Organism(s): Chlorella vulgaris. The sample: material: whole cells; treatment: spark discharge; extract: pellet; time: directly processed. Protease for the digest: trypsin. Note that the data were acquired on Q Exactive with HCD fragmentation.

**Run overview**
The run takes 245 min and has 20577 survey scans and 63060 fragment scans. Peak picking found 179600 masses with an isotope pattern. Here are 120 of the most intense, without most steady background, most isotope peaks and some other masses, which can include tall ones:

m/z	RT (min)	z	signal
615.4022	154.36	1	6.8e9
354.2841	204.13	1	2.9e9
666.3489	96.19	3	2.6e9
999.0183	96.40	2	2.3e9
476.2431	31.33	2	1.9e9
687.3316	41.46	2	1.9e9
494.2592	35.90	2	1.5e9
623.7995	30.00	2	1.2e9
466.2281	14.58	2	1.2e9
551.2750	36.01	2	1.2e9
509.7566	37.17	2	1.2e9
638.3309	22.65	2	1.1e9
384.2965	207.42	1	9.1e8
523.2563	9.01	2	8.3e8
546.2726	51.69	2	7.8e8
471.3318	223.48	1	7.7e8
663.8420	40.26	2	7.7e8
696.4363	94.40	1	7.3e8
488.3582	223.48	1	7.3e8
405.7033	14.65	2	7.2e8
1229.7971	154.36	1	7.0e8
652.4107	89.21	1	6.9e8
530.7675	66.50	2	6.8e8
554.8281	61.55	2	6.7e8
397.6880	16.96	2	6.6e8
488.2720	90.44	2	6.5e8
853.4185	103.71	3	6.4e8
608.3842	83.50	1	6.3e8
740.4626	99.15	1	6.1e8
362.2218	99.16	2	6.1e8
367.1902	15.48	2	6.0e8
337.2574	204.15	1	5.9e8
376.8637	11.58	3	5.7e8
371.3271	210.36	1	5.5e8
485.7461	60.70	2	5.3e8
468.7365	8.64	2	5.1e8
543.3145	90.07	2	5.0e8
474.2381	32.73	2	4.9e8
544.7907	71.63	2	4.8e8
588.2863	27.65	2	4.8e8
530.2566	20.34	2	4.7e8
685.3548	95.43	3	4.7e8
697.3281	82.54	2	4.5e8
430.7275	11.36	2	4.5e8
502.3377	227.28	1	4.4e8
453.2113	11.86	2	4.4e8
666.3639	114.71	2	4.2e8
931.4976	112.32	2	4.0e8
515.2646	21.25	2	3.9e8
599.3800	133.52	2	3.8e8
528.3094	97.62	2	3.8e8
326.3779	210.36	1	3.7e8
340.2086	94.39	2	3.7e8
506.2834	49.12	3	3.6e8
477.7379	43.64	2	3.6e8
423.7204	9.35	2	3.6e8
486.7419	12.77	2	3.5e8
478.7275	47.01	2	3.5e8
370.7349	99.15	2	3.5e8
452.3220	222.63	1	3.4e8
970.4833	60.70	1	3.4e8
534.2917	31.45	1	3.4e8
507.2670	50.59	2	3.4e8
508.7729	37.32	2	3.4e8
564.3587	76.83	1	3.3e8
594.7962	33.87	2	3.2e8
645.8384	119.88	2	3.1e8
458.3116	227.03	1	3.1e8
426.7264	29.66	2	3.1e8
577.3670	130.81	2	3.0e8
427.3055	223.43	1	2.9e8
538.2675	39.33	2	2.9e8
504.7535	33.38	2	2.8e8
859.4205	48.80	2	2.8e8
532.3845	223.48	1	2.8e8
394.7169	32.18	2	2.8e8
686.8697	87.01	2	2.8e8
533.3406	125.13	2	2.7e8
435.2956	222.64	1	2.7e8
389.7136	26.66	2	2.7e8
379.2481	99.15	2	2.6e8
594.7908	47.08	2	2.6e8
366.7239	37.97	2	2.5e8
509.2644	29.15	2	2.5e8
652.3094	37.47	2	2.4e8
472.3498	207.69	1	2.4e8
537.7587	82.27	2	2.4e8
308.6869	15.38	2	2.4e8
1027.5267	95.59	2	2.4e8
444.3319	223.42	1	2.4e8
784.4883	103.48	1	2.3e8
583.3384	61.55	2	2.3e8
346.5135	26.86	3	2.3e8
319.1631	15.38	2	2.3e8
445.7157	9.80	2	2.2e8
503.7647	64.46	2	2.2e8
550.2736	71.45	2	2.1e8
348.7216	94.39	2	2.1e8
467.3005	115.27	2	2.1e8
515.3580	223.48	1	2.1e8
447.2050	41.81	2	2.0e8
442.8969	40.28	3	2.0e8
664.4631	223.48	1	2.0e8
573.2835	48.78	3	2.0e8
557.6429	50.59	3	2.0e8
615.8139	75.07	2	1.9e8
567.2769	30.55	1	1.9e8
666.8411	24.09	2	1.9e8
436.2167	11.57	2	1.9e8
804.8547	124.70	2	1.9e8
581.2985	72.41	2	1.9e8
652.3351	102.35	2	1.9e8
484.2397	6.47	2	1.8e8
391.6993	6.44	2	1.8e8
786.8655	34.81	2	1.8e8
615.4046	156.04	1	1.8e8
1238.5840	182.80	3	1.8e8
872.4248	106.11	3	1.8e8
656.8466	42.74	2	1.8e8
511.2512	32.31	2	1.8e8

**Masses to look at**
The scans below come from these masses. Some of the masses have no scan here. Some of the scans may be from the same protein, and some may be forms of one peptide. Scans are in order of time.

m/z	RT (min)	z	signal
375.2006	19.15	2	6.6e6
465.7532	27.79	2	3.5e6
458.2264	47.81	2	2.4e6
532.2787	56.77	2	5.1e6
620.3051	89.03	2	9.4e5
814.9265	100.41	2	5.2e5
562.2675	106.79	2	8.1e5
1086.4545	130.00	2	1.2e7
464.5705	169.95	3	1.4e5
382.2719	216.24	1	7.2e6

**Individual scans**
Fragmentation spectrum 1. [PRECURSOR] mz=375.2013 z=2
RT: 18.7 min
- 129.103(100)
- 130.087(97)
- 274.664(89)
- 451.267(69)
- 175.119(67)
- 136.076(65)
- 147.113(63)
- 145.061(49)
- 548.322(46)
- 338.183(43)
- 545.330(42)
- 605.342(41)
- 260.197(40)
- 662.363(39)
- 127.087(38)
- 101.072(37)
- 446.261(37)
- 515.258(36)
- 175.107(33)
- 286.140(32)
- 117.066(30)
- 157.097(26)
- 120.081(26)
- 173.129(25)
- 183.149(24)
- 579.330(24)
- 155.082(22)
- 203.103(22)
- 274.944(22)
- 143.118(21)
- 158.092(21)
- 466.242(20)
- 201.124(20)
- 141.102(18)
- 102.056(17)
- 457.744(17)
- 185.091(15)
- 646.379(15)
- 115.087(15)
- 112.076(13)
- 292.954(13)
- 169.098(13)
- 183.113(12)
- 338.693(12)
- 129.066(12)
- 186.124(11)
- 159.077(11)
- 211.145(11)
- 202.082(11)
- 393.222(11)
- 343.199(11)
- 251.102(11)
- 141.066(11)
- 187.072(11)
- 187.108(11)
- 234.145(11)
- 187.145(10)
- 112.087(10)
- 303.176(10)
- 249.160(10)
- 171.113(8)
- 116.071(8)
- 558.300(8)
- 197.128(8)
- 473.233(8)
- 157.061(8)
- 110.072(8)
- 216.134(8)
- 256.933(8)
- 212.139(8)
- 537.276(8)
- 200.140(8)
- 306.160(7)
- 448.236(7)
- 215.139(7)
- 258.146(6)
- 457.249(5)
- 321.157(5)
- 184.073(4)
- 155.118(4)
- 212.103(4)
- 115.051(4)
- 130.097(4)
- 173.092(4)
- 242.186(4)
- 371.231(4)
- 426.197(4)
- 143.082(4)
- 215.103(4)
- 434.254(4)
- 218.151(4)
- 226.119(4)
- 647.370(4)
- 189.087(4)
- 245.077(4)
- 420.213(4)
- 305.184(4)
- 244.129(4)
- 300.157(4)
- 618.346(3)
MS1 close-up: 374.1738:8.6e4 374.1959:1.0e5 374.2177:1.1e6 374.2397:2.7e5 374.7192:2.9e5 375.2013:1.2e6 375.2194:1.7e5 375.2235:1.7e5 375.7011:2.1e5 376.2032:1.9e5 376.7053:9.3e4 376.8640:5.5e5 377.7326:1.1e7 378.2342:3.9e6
Proposed peptide: SGGPLYR (0.99)
From: Chlorophyll a-b binding protein, chloroplastic (D9Q98_008185, A0A9D4TG50)
Identified fragments: 274.664 -> y4++; 451.267 -> y3; 175.119 -> y1; 136.076 -> Y immonium; 145.061 -> b2; 548.322 -> y4; 338.183 -> y2; 605.342 -> y5; 662.363 -> y6; 117.066 -> a2; 158.092 -> y1-NH3; 202.082 -> b3; 112.087 -> R-NH3 immonium; 303.176 -> y5++; 321.157 -> y2-NH3; 184.073 -> b3-H2O; 212.103 -> GGP internal

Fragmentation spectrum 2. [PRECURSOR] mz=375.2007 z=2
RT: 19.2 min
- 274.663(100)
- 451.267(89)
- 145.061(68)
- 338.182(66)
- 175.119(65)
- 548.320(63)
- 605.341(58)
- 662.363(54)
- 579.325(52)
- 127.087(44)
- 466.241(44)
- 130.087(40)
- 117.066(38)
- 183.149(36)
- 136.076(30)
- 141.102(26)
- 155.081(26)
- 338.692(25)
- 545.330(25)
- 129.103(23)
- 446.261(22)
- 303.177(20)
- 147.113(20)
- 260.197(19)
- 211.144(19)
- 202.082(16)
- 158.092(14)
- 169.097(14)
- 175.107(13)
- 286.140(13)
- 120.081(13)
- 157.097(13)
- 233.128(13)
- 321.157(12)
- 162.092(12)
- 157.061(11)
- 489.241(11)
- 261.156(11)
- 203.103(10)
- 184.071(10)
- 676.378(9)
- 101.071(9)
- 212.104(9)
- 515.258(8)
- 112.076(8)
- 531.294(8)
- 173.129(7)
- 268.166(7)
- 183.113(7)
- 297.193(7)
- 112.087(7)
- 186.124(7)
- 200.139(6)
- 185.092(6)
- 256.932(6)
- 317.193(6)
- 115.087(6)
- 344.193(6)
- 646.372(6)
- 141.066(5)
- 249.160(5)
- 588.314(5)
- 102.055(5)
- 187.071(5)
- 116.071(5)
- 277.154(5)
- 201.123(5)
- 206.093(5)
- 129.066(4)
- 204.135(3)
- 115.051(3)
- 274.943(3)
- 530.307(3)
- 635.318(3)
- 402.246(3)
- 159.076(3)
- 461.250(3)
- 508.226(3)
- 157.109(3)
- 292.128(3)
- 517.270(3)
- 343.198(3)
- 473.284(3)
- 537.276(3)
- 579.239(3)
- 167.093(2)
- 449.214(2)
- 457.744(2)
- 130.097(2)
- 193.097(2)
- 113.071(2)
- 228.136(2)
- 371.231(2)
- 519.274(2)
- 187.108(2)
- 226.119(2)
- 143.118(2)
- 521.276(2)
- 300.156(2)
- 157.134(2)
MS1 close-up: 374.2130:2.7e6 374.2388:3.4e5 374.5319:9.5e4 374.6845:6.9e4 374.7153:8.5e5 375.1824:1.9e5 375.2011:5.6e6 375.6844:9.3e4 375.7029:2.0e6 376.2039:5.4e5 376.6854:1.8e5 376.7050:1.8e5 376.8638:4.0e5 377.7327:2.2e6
Same precursor as scan 1. The peaks in common include scan 1's y1, y2, y3, y4, y4++, y5, y5++ and y6.
Proposed peptide: SGGPLYR (0.99)
From: Chlorophyll a-b binding protein, chloroplastic (D9Q98_008185, A0A9D4TG50)
Identified fragments: 274.663 -> y4++; 451.267 -> y3; 145.061 -> b2; 338.182 -> y2; 175.119 -> y1; 548.320 -> y4; 605.341 -> y5; 662.363 -> y6; 127.087 -> GP-CO internal; 117.066 -> a2; 183.149 -> PL-CO internal; 136.076 -> Y immonium; 155.081 -> GP internal; 303.177 -> y5++; 211.144 -> PL internal; 202.082 -> b3; 158.092 -> y1-NH3; 321.157 -> y2-NH3; 184.071 -> b3-H2O; 212.104 -> GGP internal; 531.294 -> y4-NH3; 268.166 -> GPL internal; 112.087 -> R-NH3 immonium; 249.160 -> LY-CO internal; 588.314 -> y5-NH3; 277.154 -> LY internal; 115.051 -> GG internal; 530.307 -> y4-H2O; 157.109 -> y1-H2O

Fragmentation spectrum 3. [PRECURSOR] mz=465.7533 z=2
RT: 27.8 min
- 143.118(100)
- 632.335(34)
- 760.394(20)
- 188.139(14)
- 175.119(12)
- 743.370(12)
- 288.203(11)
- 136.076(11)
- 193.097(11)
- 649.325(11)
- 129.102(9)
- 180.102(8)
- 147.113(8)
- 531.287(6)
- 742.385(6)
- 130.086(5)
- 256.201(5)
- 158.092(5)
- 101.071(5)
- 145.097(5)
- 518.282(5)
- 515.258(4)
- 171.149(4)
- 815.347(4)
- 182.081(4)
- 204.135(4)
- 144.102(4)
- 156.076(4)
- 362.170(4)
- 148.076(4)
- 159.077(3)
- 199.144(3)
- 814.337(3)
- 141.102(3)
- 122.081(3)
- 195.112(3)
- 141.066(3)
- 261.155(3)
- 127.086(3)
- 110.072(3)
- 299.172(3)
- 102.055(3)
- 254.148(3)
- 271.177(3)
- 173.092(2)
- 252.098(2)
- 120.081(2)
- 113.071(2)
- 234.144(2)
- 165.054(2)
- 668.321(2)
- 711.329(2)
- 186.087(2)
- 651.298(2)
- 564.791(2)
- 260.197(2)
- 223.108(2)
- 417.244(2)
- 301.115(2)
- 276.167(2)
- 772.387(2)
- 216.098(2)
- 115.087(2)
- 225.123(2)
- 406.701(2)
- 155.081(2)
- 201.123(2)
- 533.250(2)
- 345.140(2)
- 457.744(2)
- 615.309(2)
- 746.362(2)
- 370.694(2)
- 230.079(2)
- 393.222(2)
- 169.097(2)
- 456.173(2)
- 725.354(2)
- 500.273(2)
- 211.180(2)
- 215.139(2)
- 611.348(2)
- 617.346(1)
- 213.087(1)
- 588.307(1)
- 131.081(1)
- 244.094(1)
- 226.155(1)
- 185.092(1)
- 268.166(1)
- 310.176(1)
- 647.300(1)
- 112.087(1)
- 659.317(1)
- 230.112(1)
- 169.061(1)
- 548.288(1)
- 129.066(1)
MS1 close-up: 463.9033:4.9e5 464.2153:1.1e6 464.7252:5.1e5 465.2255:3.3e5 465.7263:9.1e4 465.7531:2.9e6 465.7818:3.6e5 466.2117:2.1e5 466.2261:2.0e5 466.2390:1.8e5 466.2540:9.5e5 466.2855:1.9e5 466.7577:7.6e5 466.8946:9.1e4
Proposed peptide: [+57.0215]-LQTNELR (0.90)
From: Chlorophyll a-b binding protein, chloroplastic (D9Q98_008185, A0A9D4TG50)
Identified fragments: 143.118 -> a1; 632.335 -> y5; 760.394 -> y6; 175.119 -> y1; 743.370 -> y6-NH3; 288.203 -> y2; 531.287 -> y4; 742.385 -> y6-H2O; 158.092 -> y1-NH3; 101.071 -> Q immonium; 299.172 -> b2; 102.055 -> E immonium; 271.177 -> a2; 417.244 -> y3; 216.098 -> TN internal; 345.140 -> TNE internal; 615.309 -> y5-NH3; 244.094 -> NE internal; 112.087 -> R-NH3 immonium; 230.112 -> QT internal

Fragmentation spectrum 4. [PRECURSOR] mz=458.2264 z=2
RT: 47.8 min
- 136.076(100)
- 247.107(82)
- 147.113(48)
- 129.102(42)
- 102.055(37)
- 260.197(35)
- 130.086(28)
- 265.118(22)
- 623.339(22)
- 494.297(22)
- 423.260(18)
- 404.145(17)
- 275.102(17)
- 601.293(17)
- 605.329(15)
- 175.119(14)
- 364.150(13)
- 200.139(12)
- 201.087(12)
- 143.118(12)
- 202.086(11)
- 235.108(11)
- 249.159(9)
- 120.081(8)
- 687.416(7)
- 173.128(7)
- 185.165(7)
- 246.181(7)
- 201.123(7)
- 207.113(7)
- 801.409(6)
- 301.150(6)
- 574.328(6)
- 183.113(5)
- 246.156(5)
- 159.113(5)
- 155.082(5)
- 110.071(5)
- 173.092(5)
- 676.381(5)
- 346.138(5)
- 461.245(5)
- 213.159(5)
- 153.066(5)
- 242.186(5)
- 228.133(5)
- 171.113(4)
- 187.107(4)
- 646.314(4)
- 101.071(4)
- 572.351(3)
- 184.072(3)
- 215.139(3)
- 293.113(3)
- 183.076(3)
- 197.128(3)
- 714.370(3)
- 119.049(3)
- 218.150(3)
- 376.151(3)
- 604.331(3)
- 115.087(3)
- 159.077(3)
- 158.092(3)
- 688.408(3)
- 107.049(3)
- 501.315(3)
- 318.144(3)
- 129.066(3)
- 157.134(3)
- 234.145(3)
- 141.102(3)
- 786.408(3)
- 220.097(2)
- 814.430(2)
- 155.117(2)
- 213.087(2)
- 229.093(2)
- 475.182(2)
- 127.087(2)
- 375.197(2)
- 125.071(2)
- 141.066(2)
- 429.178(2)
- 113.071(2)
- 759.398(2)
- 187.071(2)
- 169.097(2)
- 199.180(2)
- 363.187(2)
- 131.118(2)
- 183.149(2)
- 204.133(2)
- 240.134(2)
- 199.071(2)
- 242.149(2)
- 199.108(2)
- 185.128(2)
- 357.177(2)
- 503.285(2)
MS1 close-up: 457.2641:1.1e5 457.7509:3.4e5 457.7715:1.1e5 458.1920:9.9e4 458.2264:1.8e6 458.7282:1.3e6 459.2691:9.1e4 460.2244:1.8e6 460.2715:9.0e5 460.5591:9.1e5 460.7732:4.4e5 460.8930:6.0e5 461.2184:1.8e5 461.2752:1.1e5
Proposed peptide: EYEAYLK (0.99)
From: SnoaL-like domain-containing protein (D9Q98_005222, A0A9D4TP40)
Identified fragments: 136.076 -> Y immonium; 147.113 -> y1; 129.102 -> y1-H2O; 102.055 -> a1; 260.197 -> y2; 130.086 -> y1-NH3; 265.118 -> a2; 623.339 -> y5; 494.297 -> y4; 423.260 -> y3; 404.145 -> b3-H2O; 275.102 -> b2-H2O; 605.329 -> y5-H2O; 364.150 -> YEA internal; 201.087 -> EA internal; 235.108 -> AY internal; 207.113 -> AY-CO internal; 173.092 -> EA-CO internal; 346.138 -> YEA-H2O internal; 242.186 -> y2-H2O; 293.113 -> b2; 183.076 -> EA-H2O internal; 786.408 -> y6; 475.182 -> b4-H2O

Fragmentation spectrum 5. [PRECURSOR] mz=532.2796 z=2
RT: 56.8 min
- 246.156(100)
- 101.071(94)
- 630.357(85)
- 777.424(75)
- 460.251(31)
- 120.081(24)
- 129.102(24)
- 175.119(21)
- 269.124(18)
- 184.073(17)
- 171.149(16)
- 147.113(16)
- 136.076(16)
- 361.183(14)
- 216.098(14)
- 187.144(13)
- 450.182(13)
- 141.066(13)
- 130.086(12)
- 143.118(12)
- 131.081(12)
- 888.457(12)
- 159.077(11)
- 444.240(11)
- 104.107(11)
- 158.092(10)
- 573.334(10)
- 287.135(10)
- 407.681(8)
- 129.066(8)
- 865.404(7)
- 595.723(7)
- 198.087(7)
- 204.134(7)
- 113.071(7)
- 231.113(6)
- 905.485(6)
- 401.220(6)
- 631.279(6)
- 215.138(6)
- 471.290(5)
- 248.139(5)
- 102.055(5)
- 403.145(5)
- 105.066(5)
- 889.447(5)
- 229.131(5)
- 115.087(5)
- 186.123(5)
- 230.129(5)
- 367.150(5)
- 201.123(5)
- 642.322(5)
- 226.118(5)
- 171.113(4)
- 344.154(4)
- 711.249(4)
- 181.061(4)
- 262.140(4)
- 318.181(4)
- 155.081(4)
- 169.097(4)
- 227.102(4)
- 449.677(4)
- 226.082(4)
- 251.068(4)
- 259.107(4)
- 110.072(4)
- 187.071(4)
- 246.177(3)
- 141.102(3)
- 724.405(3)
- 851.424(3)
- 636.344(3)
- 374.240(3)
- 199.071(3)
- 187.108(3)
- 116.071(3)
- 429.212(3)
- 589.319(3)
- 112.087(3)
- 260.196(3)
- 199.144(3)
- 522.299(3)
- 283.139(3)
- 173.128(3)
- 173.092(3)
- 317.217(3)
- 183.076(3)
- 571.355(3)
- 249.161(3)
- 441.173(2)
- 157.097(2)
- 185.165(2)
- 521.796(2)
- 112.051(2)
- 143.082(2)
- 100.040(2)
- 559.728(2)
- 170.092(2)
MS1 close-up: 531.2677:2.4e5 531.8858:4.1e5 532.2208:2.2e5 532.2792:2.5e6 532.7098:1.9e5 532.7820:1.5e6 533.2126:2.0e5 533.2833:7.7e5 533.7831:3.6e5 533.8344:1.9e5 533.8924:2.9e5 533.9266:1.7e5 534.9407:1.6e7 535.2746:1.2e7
Proposed peptide: ASQFGIVDAR (0.99)
From: SnoaL-like domain-containing protein (D9Q98_005222, A0A9D4TP40)
Identified fragments: 246.156 -> y2; 101.071 -> Q immonium; 630.357 -> y6; 777.424 -> y7; 460.251 -> y4; 120.081 -> F immonium; 175.119 -> y1; 269.124 -> b3-H2O; 361.183 -> y3; 216.098 -> SQ internal; 141.066 -> b2-H2O; 143.118 -> GI-CO internal; 131.081 -> a2; 888.457 -> y8-NH3; 159.077 -> b2; 444.240 -> y8-H2O++; 158.092 -> y1-NH3; 573.334 -> y5; 287.135 -> b3; 198.087 -> SQ-H2O internal; 905.485 -> y8; 889.447 -> b9; 229.131 -> y2-NH3; 171.113 -> GI internal; 344.154 -> y3-NH3; 318.181 -> FGI internal; 187.071 -> DA internal; 112.087 -> R-NH3 immonium

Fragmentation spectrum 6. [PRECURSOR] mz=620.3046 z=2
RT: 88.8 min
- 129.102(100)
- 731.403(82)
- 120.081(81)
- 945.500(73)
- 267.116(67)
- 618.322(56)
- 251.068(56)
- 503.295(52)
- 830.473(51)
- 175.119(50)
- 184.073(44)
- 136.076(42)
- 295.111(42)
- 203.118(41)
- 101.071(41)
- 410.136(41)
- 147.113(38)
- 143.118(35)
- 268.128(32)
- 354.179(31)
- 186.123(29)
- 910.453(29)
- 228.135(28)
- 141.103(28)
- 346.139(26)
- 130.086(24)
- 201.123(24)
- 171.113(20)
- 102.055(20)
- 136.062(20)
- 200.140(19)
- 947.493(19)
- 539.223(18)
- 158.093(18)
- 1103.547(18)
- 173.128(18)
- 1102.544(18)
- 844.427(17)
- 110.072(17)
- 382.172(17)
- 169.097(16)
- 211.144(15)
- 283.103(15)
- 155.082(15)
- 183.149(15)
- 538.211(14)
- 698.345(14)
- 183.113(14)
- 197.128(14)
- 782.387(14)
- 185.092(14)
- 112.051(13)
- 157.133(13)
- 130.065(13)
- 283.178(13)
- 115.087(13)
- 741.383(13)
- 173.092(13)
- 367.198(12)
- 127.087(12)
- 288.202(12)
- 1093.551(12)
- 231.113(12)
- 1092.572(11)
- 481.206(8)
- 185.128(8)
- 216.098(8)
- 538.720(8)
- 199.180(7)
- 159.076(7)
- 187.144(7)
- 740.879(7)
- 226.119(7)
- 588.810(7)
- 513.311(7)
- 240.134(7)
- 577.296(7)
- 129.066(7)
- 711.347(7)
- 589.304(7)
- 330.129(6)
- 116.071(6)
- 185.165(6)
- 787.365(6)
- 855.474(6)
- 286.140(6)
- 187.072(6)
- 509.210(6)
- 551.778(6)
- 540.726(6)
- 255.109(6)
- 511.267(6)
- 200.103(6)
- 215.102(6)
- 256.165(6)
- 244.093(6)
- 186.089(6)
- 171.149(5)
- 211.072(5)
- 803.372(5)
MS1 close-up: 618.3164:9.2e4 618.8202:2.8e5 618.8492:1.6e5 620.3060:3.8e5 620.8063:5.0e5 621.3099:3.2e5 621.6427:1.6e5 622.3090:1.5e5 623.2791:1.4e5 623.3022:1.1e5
Proposed peptide: M[+15.9949]FDVLDSQLR (0.99)
From: Triosephosphate isomerase (D9Q98_004561, A0A9D4TPX4)
Identified fragments: 731.403 -> y6; 120.081 -> F immonium; 945.500 -> y8; 267.116 -> a2; 618.322 -> y5; 503.295 -> y4; 830.473 -> y7; 175.119 -> y1; 295.111 -> b2; 101.071 -> Q immonium; 410.136 -> b3; 346.139 -> b3-CH4SO; 158.093 -> y1-NH3; 288.202 -> y2; 231.113 -> b2-CH4SO; 1092.572 -> y9; 509.210 -> b4

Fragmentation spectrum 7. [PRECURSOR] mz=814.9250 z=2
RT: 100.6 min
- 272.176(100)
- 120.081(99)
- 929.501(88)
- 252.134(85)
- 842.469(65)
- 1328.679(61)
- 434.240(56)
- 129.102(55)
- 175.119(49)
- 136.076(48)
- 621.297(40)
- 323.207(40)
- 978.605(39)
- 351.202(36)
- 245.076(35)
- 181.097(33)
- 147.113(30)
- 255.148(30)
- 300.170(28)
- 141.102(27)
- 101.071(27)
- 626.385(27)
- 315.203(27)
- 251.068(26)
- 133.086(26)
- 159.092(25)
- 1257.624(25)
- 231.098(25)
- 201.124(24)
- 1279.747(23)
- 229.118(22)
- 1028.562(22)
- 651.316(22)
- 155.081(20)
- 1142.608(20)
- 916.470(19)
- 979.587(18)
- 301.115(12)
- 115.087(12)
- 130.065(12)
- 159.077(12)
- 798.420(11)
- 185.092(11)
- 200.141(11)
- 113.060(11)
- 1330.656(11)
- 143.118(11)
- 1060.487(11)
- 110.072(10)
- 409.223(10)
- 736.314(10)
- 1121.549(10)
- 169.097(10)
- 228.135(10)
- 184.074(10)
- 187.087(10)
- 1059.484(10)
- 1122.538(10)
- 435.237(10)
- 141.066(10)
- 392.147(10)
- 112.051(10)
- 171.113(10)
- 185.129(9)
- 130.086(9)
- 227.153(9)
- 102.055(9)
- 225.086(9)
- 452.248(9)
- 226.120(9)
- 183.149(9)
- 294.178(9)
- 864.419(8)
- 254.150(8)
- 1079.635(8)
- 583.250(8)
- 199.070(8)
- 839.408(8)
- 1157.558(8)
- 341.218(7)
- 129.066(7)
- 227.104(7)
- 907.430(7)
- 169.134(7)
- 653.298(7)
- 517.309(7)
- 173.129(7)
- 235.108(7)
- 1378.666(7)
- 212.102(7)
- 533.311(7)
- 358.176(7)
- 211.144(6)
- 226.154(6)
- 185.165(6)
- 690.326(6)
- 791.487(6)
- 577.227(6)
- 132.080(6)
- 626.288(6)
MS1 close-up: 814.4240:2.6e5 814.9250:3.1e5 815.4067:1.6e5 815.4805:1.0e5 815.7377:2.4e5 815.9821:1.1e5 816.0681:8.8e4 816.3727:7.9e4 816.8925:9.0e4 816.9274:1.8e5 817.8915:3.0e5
Proposed peptide: WIADNVSPEVAASLR at M+1 (0.99)
From: Triosephosphate isomerase (D9Q98_004561, A0A9D4TPX4)
Identified fragments: 272.176 -> a2; 929.501 -> y9; 842.469 -> y8; 1328.679 -> y13; 175.119 -> y1; 300.170 -> b2; 159.092 -> W immonium; 1257.624 -> y12; 1028.562 -> y10; 1142.608 -> y11; 301.115 -> ADN internal; 102.055 -> E immonium; 583.250 -> b5-NH3; 517.309 -> y5

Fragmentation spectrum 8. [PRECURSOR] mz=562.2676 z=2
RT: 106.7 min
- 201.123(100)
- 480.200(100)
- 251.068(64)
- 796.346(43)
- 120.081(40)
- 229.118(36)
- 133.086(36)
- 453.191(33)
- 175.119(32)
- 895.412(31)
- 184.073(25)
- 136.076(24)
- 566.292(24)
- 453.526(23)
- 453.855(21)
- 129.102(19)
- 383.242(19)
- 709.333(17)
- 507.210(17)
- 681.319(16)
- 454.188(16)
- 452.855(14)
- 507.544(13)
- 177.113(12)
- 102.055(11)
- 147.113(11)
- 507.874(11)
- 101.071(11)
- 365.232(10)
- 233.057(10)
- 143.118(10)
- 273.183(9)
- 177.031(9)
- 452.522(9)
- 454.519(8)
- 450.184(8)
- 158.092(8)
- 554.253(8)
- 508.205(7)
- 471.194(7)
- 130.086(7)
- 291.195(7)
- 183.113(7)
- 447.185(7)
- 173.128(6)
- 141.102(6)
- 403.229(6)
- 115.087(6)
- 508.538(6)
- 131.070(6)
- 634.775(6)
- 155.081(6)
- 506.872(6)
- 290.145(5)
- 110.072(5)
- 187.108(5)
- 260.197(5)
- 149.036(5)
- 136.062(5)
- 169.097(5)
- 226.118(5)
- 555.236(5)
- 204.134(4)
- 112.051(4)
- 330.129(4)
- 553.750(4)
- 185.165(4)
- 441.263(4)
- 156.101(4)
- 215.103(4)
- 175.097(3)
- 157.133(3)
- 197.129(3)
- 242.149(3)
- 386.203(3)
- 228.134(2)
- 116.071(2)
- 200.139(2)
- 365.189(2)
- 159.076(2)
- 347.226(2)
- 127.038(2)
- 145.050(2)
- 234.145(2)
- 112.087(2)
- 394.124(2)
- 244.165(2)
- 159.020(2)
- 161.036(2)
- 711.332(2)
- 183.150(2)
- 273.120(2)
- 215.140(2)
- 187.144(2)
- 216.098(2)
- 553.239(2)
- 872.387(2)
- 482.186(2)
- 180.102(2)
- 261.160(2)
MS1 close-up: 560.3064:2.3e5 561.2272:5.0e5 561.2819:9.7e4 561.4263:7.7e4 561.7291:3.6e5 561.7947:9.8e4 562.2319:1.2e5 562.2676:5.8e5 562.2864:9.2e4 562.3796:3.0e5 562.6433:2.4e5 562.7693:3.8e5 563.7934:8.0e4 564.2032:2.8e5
Proposed peptide: DLVDDYLDR (0.98)
From: CCR4-NOT transcription complex subunit 3 (D9Q98_003288, A0A9D4TSC1)
Identified fragments: 201.123 -> a2; 796.346 -> y6; 229.118 -> b2; 175.119 -> y1; 895.412 -> y7; 136.076 -> Y immonium; 566.292 -> y4; 507.210 -> DDYL internal; 681.319 -> y5; 158.092 -> y1-NH3; 403.229 -> y3; 290.145 -> y2; 330.129 -> VDD internal; 553.750 -> precursor-NH3++; 386.203 -> y3-NH3; 112.087 -> R-NH3 immonium; 394.124 -> DDY internal; 273.120 -> y2-NH3

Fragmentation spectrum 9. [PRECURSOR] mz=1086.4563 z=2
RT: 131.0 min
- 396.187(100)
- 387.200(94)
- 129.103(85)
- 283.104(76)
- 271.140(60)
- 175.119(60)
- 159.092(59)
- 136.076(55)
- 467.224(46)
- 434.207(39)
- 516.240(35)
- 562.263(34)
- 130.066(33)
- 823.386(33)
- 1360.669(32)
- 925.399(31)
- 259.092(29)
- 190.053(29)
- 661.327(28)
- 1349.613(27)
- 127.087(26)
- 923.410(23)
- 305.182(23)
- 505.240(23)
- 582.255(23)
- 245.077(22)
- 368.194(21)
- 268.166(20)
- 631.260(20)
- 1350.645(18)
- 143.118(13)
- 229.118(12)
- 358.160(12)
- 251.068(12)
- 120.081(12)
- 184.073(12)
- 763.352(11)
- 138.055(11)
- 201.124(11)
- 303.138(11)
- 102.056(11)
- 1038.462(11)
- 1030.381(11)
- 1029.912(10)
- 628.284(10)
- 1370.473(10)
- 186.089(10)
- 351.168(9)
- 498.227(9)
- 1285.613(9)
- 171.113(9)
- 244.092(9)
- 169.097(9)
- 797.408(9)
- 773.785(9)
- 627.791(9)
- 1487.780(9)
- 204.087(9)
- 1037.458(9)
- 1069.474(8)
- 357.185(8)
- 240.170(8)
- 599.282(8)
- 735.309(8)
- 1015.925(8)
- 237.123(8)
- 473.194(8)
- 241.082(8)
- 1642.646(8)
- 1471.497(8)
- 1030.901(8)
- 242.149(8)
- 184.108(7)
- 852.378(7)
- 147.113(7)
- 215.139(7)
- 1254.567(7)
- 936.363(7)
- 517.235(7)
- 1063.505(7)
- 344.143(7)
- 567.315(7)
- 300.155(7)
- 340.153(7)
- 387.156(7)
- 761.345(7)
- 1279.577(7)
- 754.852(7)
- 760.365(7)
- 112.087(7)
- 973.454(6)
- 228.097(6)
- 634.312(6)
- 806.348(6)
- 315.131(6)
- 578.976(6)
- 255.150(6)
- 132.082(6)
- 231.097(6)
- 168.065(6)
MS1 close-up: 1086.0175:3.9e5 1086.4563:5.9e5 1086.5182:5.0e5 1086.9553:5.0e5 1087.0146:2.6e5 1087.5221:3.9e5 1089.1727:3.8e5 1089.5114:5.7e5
Proposed peptide: no confident match

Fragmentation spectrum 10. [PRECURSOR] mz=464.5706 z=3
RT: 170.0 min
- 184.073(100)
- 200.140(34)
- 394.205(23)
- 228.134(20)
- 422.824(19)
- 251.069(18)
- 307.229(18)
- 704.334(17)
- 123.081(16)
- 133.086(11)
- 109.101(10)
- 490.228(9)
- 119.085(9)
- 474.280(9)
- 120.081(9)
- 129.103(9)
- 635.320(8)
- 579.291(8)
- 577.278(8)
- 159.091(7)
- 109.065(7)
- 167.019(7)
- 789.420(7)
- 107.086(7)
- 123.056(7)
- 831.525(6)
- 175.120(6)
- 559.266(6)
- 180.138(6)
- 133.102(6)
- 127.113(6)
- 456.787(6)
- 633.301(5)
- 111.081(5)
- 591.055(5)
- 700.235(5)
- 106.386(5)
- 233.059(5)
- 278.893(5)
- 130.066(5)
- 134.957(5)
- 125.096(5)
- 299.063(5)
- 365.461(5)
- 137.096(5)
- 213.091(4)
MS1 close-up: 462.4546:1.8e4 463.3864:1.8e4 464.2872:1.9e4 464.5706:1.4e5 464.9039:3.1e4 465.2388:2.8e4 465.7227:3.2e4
Proposed peptide: no reliable match

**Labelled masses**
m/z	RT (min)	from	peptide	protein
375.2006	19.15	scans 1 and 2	SGGPLYR	Chlorophyll a-b binding protein, chloroplastic (A0A9D4TG50)
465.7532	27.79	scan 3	[+57.0215]-LQTNELR	Chlorophyll a-b binding protein, chloroplastic (A0A9D4TG50)
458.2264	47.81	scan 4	EYEAYLK	SnoaL-like domain-containing protein (A0A9D4TP40)
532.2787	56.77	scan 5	ASQFGIVDAR	SnoaL-like domain-containing protein (A0A9D4TP40)
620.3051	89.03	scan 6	M[+15.9949]FDVLDSQLR	Triosephosphate isomerase (A0A9D4TPX4)
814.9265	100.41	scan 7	WIADNVSPEVAASLR at M+1	Triosephosphate isomerase (A0A9D4TPX4)
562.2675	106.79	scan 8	DLVDDYLDR	CCR4-NOT transcription complex subunit 3 (A0A9D4TSC1)
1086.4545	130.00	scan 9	unlabelled	-
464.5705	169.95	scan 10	unlabelled	-
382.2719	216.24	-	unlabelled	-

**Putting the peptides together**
- Scans 1, 2 and 3: 2 peptides of Chlorophyll a-b binding protein, chloroplastic (D9Q98_008185, A0A9D4TG50). These scans cover residues 45-51 and 219-225 of its 276 residues.
- Scans 4 and 5: 2 peptides of SnoaL-like domain-containing protein (D9Q98_005222, A0A9D4TP40). These scans cover residues 114-120 and 133-142 of its 214 residues.
- Scans 6 and 7: 2 peptides of Triosephosphate isomerase (D9Q98_004561, A0A9D4TPX4). These scans cover residues 171-180 and 225-239 of its 286 residues.